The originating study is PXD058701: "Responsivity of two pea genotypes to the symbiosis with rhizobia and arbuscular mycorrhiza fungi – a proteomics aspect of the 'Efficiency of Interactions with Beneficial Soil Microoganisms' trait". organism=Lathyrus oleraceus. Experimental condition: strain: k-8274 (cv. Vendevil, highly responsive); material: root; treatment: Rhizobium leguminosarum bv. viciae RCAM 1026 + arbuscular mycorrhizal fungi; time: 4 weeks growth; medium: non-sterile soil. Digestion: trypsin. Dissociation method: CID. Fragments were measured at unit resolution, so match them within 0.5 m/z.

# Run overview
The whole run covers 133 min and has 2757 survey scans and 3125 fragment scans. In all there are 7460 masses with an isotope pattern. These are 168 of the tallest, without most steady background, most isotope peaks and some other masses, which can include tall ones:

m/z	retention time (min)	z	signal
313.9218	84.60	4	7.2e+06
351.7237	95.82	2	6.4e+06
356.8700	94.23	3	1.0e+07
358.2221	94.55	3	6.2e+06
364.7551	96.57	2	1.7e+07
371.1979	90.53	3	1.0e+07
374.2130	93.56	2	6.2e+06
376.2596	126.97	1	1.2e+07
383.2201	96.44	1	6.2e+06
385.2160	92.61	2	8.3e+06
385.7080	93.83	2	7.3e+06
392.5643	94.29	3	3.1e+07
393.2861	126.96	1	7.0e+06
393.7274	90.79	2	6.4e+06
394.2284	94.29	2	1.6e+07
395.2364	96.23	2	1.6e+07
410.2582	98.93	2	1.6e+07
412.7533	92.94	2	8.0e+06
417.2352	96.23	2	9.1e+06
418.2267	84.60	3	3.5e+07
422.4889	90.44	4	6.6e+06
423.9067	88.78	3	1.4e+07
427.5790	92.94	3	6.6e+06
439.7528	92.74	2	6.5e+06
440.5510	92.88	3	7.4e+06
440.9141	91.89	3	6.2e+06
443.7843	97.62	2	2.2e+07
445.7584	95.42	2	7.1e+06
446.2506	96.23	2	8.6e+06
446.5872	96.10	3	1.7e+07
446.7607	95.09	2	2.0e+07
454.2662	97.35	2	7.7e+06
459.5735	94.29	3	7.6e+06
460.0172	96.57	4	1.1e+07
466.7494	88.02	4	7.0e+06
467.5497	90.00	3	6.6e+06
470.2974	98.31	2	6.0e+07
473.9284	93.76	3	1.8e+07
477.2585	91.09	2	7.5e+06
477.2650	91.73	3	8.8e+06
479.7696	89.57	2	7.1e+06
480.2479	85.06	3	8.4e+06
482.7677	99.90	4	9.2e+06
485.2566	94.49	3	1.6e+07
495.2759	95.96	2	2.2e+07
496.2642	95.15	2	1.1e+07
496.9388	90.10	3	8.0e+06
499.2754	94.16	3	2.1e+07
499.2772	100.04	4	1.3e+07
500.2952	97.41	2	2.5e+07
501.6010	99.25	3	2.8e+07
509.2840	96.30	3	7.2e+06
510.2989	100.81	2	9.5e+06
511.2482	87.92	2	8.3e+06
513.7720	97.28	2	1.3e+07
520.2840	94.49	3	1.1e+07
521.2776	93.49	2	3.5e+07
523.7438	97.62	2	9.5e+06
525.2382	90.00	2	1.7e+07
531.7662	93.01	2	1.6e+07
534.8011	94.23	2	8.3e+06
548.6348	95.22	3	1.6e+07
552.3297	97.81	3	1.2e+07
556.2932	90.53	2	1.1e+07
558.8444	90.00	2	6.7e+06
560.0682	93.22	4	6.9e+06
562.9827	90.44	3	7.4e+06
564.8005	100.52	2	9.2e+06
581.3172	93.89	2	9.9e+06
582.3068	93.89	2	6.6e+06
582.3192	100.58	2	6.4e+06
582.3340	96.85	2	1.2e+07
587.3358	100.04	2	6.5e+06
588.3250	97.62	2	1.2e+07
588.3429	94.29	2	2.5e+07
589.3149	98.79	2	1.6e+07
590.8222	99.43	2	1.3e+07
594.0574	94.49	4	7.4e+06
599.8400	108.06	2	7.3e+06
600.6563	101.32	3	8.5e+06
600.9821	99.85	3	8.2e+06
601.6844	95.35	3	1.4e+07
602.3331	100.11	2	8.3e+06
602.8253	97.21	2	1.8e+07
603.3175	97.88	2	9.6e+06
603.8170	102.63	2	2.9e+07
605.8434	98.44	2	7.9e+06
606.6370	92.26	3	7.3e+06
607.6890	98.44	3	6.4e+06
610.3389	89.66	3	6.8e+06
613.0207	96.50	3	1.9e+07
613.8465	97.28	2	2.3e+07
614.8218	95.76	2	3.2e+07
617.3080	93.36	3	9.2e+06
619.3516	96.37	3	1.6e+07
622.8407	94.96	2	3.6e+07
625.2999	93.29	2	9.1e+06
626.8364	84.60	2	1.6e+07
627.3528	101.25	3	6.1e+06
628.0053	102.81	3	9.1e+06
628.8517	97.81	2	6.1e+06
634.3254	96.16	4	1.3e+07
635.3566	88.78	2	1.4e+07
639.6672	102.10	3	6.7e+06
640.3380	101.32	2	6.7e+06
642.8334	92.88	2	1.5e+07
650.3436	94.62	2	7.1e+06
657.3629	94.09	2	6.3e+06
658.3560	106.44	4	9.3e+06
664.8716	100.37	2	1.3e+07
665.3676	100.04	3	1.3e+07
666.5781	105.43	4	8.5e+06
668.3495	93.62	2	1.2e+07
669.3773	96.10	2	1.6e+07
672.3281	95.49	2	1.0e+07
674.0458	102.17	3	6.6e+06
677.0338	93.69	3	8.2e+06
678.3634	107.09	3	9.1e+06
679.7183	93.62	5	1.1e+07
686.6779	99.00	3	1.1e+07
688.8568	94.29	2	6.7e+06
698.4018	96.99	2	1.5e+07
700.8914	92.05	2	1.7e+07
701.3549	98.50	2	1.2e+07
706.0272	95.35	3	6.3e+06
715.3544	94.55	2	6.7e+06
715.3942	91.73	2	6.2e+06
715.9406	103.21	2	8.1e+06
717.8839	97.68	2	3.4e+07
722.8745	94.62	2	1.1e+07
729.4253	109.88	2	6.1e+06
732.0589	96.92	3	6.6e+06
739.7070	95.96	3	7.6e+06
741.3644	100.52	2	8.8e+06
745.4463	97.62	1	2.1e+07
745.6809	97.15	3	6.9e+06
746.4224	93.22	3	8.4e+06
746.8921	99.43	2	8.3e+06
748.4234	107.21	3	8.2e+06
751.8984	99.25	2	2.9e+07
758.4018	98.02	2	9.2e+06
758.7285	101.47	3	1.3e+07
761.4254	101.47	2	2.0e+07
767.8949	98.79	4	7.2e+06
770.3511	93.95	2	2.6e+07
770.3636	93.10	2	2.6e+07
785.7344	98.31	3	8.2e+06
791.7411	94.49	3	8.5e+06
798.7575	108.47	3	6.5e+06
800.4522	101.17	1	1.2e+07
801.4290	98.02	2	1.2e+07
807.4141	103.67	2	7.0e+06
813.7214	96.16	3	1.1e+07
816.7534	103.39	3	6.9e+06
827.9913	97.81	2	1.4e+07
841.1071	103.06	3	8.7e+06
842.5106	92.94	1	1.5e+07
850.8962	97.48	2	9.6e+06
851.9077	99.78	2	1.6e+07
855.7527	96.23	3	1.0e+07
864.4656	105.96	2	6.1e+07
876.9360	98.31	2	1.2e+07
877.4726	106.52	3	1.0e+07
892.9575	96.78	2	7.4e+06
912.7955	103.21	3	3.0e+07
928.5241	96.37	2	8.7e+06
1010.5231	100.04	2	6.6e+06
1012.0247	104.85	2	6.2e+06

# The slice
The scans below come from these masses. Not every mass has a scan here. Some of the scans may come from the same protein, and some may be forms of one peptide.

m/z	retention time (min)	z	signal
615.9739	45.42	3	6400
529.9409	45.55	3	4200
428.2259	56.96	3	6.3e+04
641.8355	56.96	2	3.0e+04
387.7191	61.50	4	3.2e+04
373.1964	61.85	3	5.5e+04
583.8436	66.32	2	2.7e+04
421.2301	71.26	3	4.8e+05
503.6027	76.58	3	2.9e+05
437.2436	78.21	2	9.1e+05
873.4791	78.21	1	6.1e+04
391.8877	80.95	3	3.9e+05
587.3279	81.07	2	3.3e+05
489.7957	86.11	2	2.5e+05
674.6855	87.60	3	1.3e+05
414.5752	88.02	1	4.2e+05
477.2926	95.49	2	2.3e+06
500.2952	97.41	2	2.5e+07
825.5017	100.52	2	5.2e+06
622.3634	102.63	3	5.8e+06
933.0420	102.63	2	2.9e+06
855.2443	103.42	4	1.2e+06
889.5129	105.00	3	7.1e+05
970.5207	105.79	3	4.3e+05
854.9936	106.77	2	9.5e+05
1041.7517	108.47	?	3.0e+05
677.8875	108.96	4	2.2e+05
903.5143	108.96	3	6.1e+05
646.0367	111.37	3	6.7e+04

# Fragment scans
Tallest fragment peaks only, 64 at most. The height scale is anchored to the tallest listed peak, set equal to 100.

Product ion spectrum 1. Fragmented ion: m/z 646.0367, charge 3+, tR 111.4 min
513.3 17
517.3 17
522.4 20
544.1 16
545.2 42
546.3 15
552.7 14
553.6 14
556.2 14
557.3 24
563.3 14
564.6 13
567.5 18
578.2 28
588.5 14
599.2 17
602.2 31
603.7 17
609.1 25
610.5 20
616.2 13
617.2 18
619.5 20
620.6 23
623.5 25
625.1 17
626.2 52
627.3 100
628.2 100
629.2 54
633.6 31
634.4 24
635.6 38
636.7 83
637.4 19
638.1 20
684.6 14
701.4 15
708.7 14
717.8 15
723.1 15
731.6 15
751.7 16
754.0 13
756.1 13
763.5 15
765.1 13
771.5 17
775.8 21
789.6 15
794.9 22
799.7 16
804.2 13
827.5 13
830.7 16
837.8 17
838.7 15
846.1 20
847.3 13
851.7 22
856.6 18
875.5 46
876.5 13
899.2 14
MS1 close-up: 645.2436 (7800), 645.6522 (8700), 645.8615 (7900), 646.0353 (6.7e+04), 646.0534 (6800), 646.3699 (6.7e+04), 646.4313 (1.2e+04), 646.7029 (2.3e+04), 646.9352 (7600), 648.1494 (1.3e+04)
Suggested sequence: unknown

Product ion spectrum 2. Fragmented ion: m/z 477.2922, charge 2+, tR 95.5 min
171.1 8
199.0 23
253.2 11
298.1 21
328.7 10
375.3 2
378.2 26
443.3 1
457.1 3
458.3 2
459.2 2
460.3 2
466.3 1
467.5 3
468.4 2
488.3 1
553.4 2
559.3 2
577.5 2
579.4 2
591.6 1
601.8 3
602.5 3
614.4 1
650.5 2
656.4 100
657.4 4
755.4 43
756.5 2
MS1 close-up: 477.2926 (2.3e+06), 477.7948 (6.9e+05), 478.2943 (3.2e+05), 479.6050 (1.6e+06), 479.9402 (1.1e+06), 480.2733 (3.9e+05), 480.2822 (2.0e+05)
Suggested sequence: VVVPAIAER [almost certain, 99%]
Ion assignments:
y6	656.4
y6++	328.7
y7	755.4
y7++	378.2
b2	199.0
b3	298.1
b5	466.3
b6	579.4
b7	650.5
a2	171.1
y6 M+1	657.4
y7 M+1	756.5

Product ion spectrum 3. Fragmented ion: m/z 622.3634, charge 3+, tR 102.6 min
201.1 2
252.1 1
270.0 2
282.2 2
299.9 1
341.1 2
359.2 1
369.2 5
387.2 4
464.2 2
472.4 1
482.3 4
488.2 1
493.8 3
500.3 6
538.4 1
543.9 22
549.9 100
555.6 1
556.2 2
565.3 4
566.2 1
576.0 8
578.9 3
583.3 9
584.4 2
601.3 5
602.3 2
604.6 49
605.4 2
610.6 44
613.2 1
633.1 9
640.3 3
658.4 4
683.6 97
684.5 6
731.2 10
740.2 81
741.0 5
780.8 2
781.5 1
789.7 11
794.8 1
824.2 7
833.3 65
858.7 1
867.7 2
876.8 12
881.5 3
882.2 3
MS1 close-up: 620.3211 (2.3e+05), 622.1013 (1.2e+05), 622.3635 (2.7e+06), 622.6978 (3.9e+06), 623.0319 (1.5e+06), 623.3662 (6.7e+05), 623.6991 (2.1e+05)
Suggested sequence: ISSVLTGGPGWLVPLGRR [almost certain, 99%]
Ion assignments:
y11++	604.6
y12++	633.1
y13++	683.6
y14++	740.2
y14+++	493.8
y15++	789.7
y16++	833.3
y17++	876.8
b2	201.1
b4	387.2
b5	500.3
b6	601.3
b7	658.4
b3-H2O	270.0
b4-H2O	369.2
b5-H2O	482.3
b6-H2O	583.3
b7-H2O	640.3
y10++ or b12-H2O++	576.0
b6-H2O M+1	584.4
b6 M+1	602.3

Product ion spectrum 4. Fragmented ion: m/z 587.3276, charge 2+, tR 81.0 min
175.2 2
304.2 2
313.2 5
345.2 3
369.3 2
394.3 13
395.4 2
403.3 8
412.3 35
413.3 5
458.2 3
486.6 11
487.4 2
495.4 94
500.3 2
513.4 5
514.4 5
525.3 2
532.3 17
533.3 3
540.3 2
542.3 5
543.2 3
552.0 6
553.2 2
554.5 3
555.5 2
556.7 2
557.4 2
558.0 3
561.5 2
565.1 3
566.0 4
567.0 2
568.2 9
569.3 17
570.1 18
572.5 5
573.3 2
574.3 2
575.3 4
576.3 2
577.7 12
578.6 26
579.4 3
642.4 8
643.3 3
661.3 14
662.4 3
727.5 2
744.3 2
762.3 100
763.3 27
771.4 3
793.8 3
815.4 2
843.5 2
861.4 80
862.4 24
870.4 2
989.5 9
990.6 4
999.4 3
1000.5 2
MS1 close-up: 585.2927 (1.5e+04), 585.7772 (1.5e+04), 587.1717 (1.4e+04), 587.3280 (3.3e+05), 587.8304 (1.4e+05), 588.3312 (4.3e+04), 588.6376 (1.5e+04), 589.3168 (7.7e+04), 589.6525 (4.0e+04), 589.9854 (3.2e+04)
Suggested sequence: ALKVTEEVER [almost certain, 99%]
Ion assignments:
y1	175.2
y2	304.2
y3	403.3
y4	532.3
y5	661.3
y6	762.3
y7	861.4
y8	989.5
y8++	495.4
b3	313.2
b4	412.3
b5	513.4
b6	642.4
b7	771.4
b9	999.4
y6-H2O	744.3
y7-H2O	843.5
b4-H2O	394.3
precursor-H2O++	578.6
b4 M+1	413.3
y4 M+1	533.3
y5 M+1	662.4
y6 M+1	763.3
y7 M+1	862.4
y8 M+1	990.6
b9 M+1	1000.5

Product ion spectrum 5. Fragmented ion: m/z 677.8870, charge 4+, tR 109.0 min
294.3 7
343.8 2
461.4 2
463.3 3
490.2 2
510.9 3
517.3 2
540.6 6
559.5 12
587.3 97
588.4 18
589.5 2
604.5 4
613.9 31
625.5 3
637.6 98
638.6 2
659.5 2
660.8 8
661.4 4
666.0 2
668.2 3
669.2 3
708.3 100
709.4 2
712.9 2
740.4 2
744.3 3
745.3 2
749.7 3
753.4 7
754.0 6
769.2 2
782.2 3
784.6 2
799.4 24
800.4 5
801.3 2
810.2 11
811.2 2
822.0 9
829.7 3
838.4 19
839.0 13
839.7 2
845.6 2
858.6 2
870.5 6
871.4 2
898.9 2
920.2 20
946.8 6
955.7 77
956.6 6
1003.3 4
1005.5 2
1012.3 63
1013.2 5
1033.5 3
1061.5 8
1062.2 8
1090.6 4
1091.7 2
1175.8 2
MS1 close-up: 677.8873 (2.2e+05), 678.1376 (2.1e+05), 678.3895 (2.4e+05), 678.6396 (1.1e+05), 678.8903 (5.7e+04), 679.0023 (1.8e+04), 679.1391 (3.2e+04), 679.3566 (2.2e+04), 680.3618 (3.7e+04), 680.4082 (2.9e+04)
Suggested sequence: [Acetyl]-AKDPVRVLVTGAAGQIGYALVPMIAR [almost certain, 99%]
Ion assignments:
y4	490.2
y5	587.3
y5++	294.3
y7	799.4
y8	870.5
y9	1033.5
y10	1090.6
b8++	461.4
b9++	510.9
b12++	625.5
b13++	660.8
b15++	753.4
b16++	810.2
b17++	838.4
b17+++	559.5
b18++	920.2
b18+++	613.9
b19++	955.7
b19+++	637.6
b20++	1012.3
b21++	1061.5
b21+++	708.3
b23++	1175.8
b24+++	822.0
y5 M+1	588.4
y7 M+1	800.4
y8 M+1	871.4
y10 M+1	1091.7

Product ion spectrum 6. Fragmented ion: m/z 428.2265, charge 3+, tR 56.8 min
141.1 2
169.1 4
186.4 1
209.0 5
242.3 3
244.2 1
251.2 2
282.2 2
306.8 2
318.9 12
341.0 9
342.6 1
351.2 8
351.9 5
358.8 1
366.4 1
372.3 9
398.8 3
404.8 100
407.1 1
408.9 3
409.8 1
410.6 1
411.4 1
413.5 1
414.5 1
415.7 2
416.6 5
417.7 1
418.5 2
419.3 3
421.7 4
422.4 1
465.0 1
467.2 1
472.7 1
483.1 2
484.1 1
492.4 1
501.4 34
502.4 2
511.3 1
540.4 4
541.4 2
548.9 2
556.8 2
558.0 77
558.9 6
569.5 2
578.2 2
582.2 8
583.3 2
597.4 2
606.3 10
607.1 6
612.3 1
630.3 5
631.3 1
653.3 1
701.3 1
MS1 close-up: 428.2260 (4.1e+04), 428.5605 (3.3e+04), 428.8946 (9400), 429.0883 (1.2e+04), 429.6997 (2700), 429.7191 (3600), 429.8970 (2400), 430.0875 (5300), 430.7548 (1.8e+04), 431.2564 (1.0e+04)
Suggested sequence: APLGQDAEEKPK [almost certain, 99%]
Ion assignments:
y3	372.3
y5	630.3
y6++	351.2
y7++	408.9
y10++	558.0
y11++	606.3
y11+++	404.8
b2	169.1
b3	282.2
b6	582.2
a2	141.1
y9++ or y4	501.4
b6 M+1	583.3
y5 M+1	631.3

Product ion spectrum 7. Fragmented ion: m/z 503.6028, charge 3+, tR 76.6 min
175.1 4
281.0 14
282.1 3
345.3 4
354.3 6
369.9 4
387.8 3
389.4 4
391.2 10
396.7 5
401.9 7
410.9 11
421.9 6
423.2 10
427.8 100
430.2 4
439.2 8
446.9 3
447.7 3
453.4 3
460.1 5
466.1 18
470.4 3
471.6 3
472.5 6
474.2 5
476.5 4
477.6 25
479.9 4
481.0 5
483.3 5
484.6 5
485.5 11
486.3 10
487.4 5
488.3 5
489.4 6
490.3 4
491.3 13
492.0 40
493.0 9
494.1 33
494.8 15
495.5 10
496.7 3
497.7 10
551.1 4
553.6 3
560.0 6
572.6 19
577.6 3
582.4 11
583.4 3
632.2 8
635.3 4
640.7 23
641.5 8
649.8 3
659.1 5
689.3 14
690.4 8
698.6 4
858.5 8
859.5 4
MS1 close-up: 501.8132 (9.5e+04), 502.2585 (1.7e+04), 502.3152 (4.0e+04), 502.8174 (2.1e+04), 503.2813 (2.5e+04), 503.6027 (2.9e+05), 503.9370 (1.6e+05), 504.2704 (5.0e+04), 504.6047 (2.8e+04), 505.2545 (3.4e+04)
Suggested sequence: LDHNRALGQISER [almost certain, 98%]
Ion assignments:
y1	175.1
y3	391.2
y5	632.2
y6	689.3
y10++	572.6
y11++	640.7
y11+++	427.8
y12+++	466.1
b6++	354.3
b7++	410.9
b8++	439.2
b9-H2O++	494.1
precursor-H2O+++	497.7
y6 M+1	690.4

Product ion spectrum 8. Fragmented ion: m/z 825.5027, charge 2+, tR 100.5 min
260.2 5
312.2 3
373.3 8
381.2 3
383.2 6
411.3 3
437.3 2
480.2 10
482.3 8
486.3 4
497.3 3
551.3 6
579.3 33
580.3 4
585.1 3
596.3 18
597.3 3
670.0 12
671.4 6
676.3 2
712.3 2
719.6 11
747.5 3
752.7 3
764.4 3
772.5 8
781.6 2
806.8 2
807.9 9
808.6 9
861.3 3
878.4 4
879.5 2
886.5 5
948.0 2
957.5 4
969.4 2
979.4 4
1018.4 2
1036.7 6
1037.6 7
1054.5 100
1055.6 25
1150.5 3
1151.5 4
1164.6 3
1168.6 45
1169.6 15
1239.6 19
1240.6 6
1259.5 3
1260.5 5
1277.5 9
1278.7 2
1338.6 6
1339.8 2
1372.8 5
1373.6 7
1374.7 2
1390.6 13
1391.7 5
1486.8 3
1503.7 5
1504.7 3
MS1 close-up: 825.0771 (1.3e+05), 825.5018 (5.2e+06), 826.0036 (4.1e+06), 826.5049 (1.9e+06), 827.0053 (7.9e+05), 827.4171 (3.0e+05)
Suggested sequence: VLVVANPANTNALILK [almost certain, 99%]
Ion assignments:
y2	260.2
y3	373.3
y4	486.3
y6	671.4
y7	772.5
y8	886.5
y9	957.5
y10	1054.5
y11	1168.6
y12	1239.6
y13	1338.6
y13++	670.0
y14++	719.6
b3	312.2
b4	411.3
b5	482.3
b6	596.3
b8	764.4
b9	878.4
b10	979.4
b12	1164.6
b13	1277.5
b14	1390.6
b15	1503.7
y10-H2O	1036.7
y10-NH3	1037.6
y11-H2O	1150.5
y11-NH3	1151.5
b6-NH3	579.3
b7-NH3	676.3
b8-NH3	747.5
b9-NH3	861.3
b13-H2O	1259.5
b13-NH3	1260.5
b14-H2O	1372.8
b14-NH3	1373.6
b15-NH3	1486.8
a4	383.2
b6-NH3 M+1	580.3
b6 M+1	597.3
b9 M+1	879.5
y10 M+1	1055.6
y11 M+1	1169.6
y12 M+1	1240.6
b13 M+1	1278.7
y13 M+1	1339.8
b14-NH3 M+1	1374.7
b14 M+1	1391.7
b15 M+1	1504.7

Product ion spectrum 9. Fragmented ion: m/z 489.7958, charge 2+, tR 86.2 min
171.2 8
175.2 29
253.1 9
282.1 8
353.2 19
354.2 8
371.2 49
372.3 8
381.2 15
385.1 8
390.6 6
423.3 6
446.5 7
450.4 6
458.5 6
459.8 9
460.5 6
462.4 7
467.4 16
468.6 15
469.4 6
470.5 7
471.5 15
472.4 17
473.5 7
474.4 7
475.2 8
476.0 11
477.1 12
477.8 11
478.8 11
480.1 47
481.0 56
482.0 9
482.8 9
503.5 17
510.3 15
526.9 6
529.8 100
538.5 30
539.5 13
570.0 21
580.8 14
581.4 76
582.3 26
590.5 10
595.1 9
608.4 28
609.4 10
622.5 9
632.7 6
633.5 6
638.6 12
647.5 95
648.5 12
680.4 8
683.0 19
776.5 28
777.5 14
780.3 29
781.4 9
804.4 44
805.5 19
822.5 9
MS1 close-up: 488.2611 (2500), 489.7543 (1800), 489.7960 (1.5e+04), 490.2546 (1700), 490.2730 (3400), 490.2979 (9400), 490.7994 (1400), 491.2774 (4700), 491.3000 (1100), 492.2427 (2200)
Suggested sequence: [Gln->pyro-Glu]-QVAVARPVR [highly likely, 90%]
Ion assignments:
y1	175.2
y3	371.2
b3	282.1
b4	381.2
b6	608.4
b8	804.4
y4-NH3	510.3
y6-NH3	680.4
a8	776.5
precursor-H2O++	481.0
y3 M+1	372.3
b6 M+1	609.4
b8 M+1	805.5

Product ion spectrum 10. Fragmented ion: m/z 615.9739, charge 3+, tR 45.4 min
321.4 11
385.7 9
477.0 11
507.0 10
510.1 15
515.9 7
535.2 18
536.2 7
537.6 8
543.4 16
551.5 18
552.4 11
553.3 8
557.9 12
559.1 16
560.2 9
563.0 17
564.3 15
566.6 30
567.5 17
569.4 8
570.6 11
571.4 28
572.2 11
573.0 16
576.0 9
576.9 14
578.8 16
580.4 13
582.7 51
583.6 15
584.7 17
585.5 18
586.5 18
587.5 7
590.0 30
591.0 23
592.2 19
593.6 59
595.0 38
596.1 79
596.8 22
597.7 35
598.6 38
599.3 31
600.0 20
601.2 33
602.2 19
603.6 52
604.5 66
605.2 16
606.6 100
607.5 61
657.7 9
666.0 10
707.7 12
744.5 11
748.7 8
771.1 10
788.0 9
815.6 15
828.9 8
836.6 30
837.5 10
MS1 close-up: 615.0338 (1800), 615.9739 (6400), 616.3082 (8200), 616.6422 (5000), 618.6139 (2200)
Suggested sequence: none found

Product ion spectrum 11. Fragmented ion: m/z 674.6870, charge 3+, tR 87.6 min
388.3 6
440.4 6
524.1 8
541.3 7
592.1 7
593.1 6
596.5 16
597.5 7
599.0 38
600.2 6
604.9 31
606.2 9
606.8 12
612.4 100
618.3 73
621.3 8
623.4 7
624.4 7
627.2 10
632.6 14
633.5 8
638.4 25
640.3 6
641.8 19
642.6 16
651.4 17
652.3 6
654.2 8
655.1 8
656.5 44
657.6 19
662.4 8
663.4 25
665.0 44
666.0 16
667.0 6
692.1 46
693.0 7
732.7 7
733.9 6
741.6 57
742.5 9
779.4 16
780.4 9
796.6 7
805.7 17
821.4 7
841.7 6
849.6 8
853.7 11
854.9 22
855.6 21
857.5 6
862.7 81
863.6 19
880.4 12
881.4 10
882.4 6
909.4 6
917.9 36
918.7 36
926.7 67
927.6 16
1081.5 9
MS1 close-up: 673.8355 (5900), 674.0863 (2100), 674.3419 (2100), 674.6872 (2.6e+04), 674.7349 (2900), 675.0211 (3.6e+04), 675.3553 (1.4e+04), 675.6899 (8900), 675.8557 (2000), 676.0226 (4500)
Suggested sequence: AVQNQVADNYYRPDLKK [almost certain, 99%]
Ion assignments:
y3	388.3
y9++	599.0
y10++	656.5
y11++	692.1
y12++	741.6
y13++	805.7
y14++	862.7
y15++	926.7
y15+++	618.3
y16+++	651.4
b5	541.3
b6	640.3
b6-NH3	623.4

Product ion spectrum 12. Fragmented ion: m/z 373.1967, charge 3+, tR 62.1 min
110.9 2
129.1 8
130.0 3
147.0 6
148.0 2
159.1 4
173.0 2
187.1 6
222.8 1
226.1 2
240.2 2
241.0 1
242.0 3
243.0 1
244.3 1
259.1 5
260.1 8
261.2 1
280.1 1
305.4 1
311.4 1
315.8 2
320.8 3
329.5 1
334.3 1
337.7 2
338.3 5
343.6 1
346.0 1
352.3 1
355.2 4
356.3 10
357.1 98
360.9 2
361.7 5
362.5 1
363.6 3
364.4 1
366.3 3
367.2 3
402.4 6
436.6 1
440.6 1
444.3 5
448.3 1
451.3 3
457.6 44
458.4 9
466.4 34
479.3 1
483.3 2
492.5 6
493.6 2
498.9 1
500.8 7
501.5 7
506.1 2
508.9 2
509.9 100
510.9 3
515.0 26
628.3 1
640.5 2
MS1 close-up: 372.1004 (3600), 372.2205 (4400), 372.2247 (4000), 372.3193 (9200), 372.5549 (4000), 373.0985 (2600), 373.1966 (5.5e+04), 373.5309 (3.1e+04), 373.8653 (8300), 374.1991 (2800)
Suggested sequence: VSQNTHLYR [about even, 50%]; something else [about even, 50%]
Ion assignments:
y2	338.3
y3	451.3
y6++	402.4
y7++	466.4
y8++	509.9
b2	187.1
a2	159.1

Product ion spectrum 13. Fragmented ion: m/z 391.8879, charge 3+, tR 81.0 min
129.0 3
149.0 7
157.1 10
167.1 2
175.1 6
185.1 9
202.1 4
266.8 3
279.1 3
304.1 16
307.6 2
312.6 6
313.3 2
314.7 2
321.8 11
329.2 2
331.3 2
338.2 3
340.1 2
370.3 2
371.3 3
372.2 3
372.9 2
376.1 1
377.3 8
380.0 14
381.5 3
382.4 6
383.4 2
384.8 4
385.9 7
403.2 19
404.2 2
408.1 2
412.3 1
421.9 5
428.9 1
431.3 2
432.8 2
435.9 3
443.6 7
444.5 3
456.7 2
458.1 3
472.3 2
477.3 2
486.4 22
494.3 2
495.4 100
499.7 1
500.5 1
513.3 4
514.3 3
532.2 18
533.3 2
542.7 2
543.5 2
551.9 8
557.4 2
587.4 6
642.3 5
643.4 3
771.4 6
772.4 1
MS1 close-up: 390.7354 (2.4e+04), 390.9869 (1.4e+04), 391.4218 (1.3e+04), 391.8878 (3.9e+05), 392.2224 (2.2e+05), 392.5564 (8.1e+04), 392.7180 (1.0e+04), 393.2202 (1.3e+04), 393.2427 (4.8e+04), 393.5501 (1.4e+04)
Same neutral mass as scan 4, in a different charge state and at about the same time. Shared peaks include scan 4's b5, b6, b7, y1, y2, y3, y4 and y8++.
Suggested sequence: ALKVTEEVER [almost certain, 99%]
Ion assignments:
y1	175.1
y2	304.1
y3	403.2
y3++	202.1
y4	532.2
y8++	495.4
y9++	551.9
b2	185.1
b5	513.3
b6	642.3
b6++	321.8
b7	771.4
b8++	435.9
y8-H2O++	486.4
y3 M+1	404.2
y4 M+1	533.3
b7 M+1	772.4

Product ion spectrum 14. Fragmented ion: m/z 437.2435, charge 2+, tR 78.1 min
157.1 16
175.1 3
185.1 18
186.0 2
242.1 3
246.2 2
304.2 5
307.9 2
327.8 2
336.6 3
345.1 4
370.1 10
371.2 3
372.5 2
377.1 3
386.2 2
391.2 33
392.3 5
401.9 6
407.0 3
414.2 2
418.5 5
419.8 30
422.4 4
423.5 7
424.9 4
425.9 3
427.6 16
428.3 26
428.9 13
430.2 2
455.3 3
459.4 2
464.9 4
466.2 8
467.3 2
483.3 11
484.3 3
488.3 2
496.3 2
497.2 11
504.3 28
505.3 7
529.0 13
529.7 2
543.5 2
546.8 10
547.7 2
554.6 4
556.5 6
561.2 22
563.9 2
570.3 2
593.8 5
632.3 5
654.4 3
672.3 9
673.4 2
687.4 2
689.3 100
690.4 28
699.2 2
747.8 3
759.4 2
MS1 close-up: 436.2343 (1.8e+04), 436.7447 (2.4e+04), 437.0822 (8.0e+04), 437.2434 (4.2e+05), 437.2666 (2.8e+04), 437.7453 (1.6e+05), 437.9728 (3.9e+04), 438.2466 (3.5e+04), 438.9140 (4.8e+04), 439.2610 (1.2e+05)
Relative to scan 7, this peptide measures about 635.31 Da lighter. Recurring here: scan 7's y1, y3, y5 and y6.
Suggested sequence: ALGQISER [almost certain, 99%]
Ion assignments:
y1	175.1
y2	304.2
y3	391.2
y4	504.3
y5	632.3
y6	689.3
b2	185.1
b3	242.1
b4	370.1
b5	483.3
b6	570.3
y6-NH3	672.3
b5-NH3	466.2
a5	455.3
y1-H2O or a2	157.1
precursor-H2O++	428.3
b4 M+1	371.2
y3 M+1	392.3
b5-NH3 M+1	467.3
b5 M+1	484.3
y4 M+1	505.3
y6-NH3 M+1	673.4
y6 M+1	690.4

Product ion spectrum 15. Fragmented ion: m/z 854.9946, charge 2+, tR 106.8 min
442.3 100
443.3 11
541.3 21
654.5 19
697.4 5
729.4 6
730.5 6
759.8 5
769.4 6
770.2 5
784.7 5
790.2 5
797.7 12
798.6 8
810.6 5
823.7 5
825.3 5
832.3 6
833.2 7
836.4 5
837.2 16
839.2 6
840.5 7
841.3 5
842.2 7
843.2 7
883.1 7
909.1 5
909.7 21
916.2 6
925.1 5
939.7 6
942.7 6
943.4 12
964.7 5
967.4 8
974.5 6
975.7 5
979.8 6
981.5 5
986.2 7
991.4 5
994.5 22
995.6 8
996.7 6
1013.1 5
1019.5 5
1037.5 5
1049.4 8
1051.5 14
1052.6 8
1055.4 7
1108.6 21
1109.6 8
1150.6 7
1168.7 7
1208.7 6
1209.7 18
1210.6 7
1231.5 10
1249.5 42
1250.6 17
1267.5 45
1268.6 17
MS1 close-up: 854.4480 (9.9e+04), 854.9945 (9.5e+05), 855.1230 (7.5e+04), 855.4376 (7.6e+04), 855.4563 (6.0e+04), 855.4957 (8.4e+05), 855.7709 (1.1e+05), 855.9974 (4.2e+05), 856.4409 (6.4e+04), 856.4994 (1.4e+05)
Suggested sequence: ISSVLTGGPGWLVPLGR [almost certain, 99%]
Ion assignments:
y4	442.3
y5	541.3
y6	654.5
y7	840.5
y9	994.5
y10	1051.5
y11	1108.6
y12	1209.7
b11	1055.4
b12	1168.7
b13	1267.5
b8-H2O	697.4
b11-H2O	1037.5
b12-H2O	1150.6
b13-H2O	1249.5
y4 M+1	443.3
y7 M+1	841.3
y9 M+1	995.6
y10 M+1	1052.6
y11 M+1	1109.6
y12 M+1	1210.6
b13-H2O M+1	1250.6
b13 M+1	1268.6

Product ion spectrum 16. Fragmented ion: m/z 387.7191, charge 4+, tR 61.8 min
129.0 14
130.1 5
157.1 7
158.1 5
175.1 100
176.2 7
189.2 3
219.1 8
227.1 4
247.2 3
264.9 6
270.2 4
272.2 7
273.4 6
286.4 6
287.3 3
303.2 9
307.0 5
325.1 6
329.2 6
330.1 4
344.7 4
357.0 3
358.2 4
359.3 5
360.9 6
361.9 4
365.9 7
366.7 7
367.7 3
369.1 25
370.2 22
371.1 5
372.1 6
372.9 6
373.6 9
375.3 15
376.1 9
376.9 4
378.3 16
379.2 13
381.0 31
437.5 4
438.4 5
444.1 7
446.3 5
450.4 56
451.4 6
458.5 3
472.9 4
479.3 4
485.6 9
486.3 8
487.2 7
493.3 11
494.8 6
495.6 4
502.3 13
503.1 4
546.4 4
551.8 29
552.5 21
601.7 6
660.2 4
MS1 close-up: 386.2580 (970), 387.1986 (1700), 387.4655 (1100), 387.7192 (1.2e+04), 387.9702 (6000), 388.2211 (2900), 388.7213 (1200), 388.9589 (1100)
Suggested sequence: unidentified

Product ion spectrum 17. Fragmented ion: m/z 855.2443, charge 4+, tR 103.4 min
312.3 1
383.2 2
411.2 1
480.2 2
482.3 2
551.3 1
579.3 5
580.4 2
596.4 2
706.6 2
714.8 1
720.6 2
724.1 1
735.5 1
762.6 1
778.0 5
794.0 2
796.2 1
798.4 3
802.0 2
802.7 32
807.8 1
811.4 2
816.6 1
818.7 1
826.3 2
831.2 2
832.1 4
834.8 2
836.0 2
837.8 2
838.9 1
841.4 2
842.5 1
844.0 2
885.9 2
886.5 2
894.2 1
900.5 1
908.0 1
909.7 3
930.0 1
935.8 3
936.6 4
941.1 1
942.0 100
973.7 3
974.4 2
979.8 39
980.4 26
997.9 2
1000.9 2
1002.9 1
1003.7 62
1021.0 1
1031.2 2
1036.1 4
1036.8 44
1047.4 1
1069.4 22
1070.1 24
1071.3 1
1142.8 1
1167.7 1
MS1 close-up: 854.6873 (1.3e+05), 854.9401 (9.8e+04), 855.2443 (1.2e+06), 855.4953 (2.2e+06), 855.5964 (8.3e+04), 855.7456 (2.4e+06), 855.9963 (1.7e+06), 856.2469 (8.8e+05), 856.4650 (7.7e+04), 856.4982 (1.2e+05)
Suggested sequence: VLVVANPANTNALILKEFAPSIPEKNITALTR [highly likely, 90%]
Ion assignments:
y26+++	942.0
y28+++	1003.7
y30+++	1069.4
b6	596.4
b6-NH3	579.3
y27+++ or b10	979.8
b6-NH3 M+1	580.4

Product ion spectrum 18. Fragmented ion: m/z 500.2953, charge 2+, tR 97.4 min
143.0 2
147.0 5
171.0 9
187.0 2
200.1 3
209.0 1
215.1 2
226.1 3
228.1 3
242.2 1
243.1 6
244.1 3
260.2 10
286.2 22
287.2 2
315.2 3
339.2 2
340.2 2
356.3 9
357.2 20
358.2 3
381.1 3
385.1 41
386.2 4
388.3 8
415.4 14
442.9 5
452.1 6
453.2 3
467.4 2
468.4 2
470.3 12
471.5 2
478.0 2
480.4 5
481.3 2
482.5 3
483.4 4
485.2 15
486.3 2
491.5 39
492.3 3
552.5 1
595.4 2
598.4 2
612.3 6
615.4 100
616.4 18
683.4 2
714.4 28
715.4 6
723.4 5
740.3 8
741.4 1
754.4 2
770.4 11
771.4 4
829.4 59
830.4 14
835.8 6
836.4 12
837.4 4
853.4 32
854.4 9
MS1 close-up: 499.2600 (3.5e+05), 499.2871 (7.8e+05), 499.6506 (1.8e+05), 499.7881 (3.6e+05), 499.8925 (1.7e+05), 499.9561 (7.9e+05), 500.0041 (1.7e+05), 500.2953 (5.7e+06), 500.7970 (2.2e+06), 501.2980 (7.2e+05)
Suggested sequence: GLDVINQIK [almost certain, 99%]
Ion assignments:
y1	147.0
y2	260.2
y3	388.3
y5	615.4
y6	714.4
y7	829.4
y7++	415.4
b2	171.0
b3	286.2
b4	385.1
b6	612.3
b7	740.3
b8	853.4
y2-H2O	242.2
y4-NH3	485.2
b5-H2O	480.4
b7-NH3	723.4
b8-NH3	836.4
a2	143.0
a4	357.2
a5	470.3
precursor-H2O++	491.5
b4 M+1	386.2
b5-H2O M+1	481.3
y4-NH3 M+1	486.3
y5 M+1	616.4
y6 M+1	715.4
b7 M+1	741.4
y7 M+1	830.4
b8-NH3 M+1	837.4
b8 M+1	854.4

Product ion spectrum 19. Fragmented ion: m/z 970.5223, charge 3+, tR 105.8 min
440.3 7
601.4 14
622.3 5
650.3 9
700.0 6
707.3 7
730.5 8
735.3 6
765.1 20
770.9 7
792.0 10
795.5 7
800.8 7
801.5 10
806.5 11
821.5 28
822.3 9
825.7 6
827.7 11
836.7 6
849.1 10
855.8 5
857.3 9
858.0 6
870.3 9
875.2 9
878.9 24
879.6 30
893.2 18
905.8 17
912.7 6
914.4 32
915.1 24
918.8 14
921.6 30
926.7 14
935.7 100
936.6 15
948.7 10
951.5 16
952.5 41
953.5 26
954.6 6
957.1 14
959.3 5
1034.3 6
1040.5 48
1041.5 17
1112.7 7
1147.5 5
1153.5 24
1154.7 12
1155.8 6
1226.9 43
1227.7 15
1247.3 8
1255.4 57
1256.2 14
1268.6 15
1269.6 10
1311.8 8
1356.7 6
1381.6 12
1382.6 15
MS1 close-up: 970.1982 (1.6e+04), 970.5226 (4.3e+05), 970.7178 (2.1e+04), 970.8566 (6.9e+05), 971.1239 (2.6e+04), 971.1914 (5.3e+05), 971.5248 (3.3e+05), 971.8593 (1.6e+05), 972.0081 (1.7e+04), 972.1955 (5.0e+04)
Suggested sequence: GVMLGPDQHVILHMLDIAPAAEALNGVK [almost certain, 99%]
Ion assignments:
y6	601.4
y7	730.5
y8	801.5
y11	1040.5
y12	1153.5
y13	1268.6
y14	1381.6
y23++	1226.9
y24++	1255.4
y25++	1311.8
b10	1034.3
b11	1147.5
b14++	765.1
b15++	821.5
b16++	878.9
b17++	935.7
b24++	1247.3
b27++	1382.6
y10-NH3	952.5
b17-H2O++	926.7
y10-H2O or y27+++	951.5
y10-NH3 M+1	953.5
y11 M+1	1041.5
y12 M+1	1154.7
y13 M+1	1269.6

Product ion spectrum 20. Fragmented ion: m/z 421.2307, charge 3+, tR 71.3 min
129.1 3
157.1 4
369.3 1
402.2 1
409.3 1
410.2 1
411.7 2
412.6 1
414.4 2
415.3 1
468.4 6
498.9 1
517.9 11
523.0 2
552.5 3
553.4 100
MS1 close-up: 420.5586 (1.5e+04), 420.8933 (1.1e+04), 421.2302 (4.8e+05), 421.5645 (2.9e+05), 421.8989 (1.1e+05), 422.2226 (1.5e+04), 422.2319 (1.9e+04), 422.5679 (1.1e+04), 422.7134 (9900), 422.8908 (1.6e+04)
Suggested sequence: unidentified

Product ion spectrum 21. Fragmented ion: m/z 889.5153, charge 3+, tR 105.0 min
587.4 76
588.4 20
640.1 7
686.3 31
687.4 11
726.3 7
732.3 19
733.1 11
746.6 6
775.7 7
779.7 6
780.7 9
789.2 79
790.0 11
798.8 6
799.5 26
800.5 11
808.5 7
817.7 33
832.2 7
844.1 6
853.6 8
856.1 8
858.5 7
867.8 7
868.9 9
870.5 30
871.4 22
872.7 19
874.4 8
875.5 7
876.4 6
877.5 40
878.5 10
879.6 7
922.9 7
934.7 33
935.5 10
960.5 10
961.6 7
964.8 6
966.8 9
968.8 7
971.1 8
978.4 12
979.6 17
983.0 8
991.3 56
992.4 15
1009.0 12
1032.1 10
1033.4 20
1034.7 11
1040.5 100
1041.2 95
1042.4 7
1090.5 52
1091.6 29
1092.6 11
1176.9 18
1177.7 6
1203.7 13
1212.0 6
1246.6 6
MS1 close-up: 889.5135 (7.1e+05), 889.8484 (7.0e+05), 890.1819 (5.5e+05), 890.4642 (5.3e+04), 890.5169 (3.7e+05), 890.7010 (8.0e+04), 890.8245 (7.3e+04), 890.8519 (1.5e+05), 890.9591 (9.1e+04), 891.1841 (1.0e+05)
Against scan 5, the neutral mass is about 41.99 Da lighter. Recurring here: that scan's y5, y7, y8, y9 and y10. Shifted by that mass, divided by the ion's charge: that scan's b13++ to 640.1, b15++ to 732.3, b16++ to 789.2, b17++ to 817.7, b19++ to 934.7.
Suggested sequence: AKDPVRVLVTGAAGQIGYALVPMIAR [highly likely, 90%]
Ion assignments:
y5	587.4
y6	686.3
y7	799.5
y8	870.5
y9	1033.4
y10	1090.5
y11	1203.7
y23++	1176.9
b9	978.4
b13++	640.1
b15++	732.3
b16++	789.2
b17++	817.7
b19++	934.7
b20++	991.3
b21++	1040.5
b25++	1246.6
b9-H2O	960.5
y5 M+1	588.4
y6 M+1	687.4
y7 M+1	800.5
y8 M+1	871.4
y10 M+1	1091.6

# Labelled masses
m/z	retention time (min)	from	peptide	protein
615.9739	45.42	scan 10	unassigned	-
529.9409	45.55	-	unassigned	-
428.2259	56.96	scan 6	APLGQDAEEKPK	NADH-cytochrome b5 reductase (A0A9D4XCF2)
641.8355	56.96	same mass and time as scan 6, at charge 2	APLGQDAEEKPK	NADH-cytochrome b5 reductase (A0A9D4XCF2)
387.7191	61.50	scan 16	unassigned	-
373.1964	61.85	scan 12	VSQNTHLYR (uncertain)	NADH-cytochrome b5 reductase (A0A9D4XCF2), if the peptide is right
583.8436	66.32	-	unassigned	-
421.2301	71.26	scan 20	unassigned	-
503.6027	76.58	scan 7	LDHNRALGQISER	Malate dehydrogenase (A0A9D5A7Y5)
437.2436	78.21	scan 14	ALGQISER	Malate dehydrogenase (A0A9D5A7Y5)
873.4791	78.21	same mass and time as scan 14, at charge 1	ALGQISER	Malate dehydrogenase (A0A9D5A7Y5)
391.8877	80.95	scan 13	ALKVTEEVER	Ferredoxin--nitrite reductase, chloroplastic (A0A9D4VNU4)
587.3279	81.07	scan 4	ALKVTEEVER	Ferredoxin--nitrite reductase, chloroplastic (A0A9D4VNU4)
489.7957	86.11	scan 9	[Gln->pyro-Glu]-QVAVARPVR	Ferredoxin--nitrite reductase, chloroplastic (A0A9D4VNU4)
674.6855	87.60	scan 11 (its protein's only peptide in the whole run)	AVQNQVADNYYRPDLKK	60S ribosomal protein L28-2 (A0A9D5ANL3) (rests on one peptide)
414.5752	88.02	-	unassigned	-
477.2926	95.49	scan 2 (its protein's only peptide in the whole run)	VVVPAIAER	Uncharacterized protein (A0A9D4WTE2) (rests on one peptide)
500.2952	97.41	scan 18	GLDVINQIK	Peroxidase (A0A9D5GZU7)
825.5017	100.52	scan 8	VLVVANPANTNALILK	Malate dehydrogenase (A0A9D5A7Y5)
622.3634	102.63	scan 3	ISSVLTGGPGWLVPLGRR	Peroxidase (A0A9D5GZU7)
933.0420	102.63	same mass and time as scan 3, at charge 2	ISSVLTGGPGWLVPLGRR	Peroxidase (A0A9D5GZU7)
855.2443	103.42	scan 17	VLVVANPANTNALILKEFAPSIPEKNITALTR	a variant or close relative of Malate dehydrogenase (A0A9D5A7Y5)
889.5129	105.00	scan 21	AKDPVRVLVTGAAGQIGYALVPMIAR	Malate dehydrogenase (A0A9D5A7Y5)
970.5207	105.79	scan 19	GVMLGPDQHVILHMLDIAPAAEALNGVK	Malate dehydrogenase (A0A9D5A7Y5)
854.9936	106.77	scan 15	ISSVLTGGPGWLVPLGR	Peroxidase (A0A9D5GZU7)
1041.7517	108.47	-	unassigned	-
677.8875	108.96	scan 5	[Acetyl]-AKDPVRVLVTGAAGQIGYALVPMIAR	Malate dehydrogenase (A0A9D5A7Y5)
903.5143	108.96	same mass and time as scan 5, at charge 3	[Acetyl]-AKDPVRVLVTGAAGQIGYALVPMIAR	Malate dehydrogenase (A0A9D5A7Y5)
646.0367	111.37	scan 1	unassigned	-

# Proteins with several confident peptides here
- Scans 3, 15 and 18: 3 peptides of Peroxidase (KIW84_014625, A0A9D5GZU7). These scans cover residues 116-124 and 147-164 of its 370 residues.
- Scans 4, 9 and 13: 2 peptides of Ferredoxin--nitrite reductase, chloroplastic (KIW84_073203, A0A9D4VNU4). These scans cover residues 500-518 of its 605 residues.
- Scans 5, 7, 8, 14, 17, 19 and 21: 6 peptides of Malate dehydrogenase (KIW84_063608, A0A9D5A7Y5) or of its close relatives.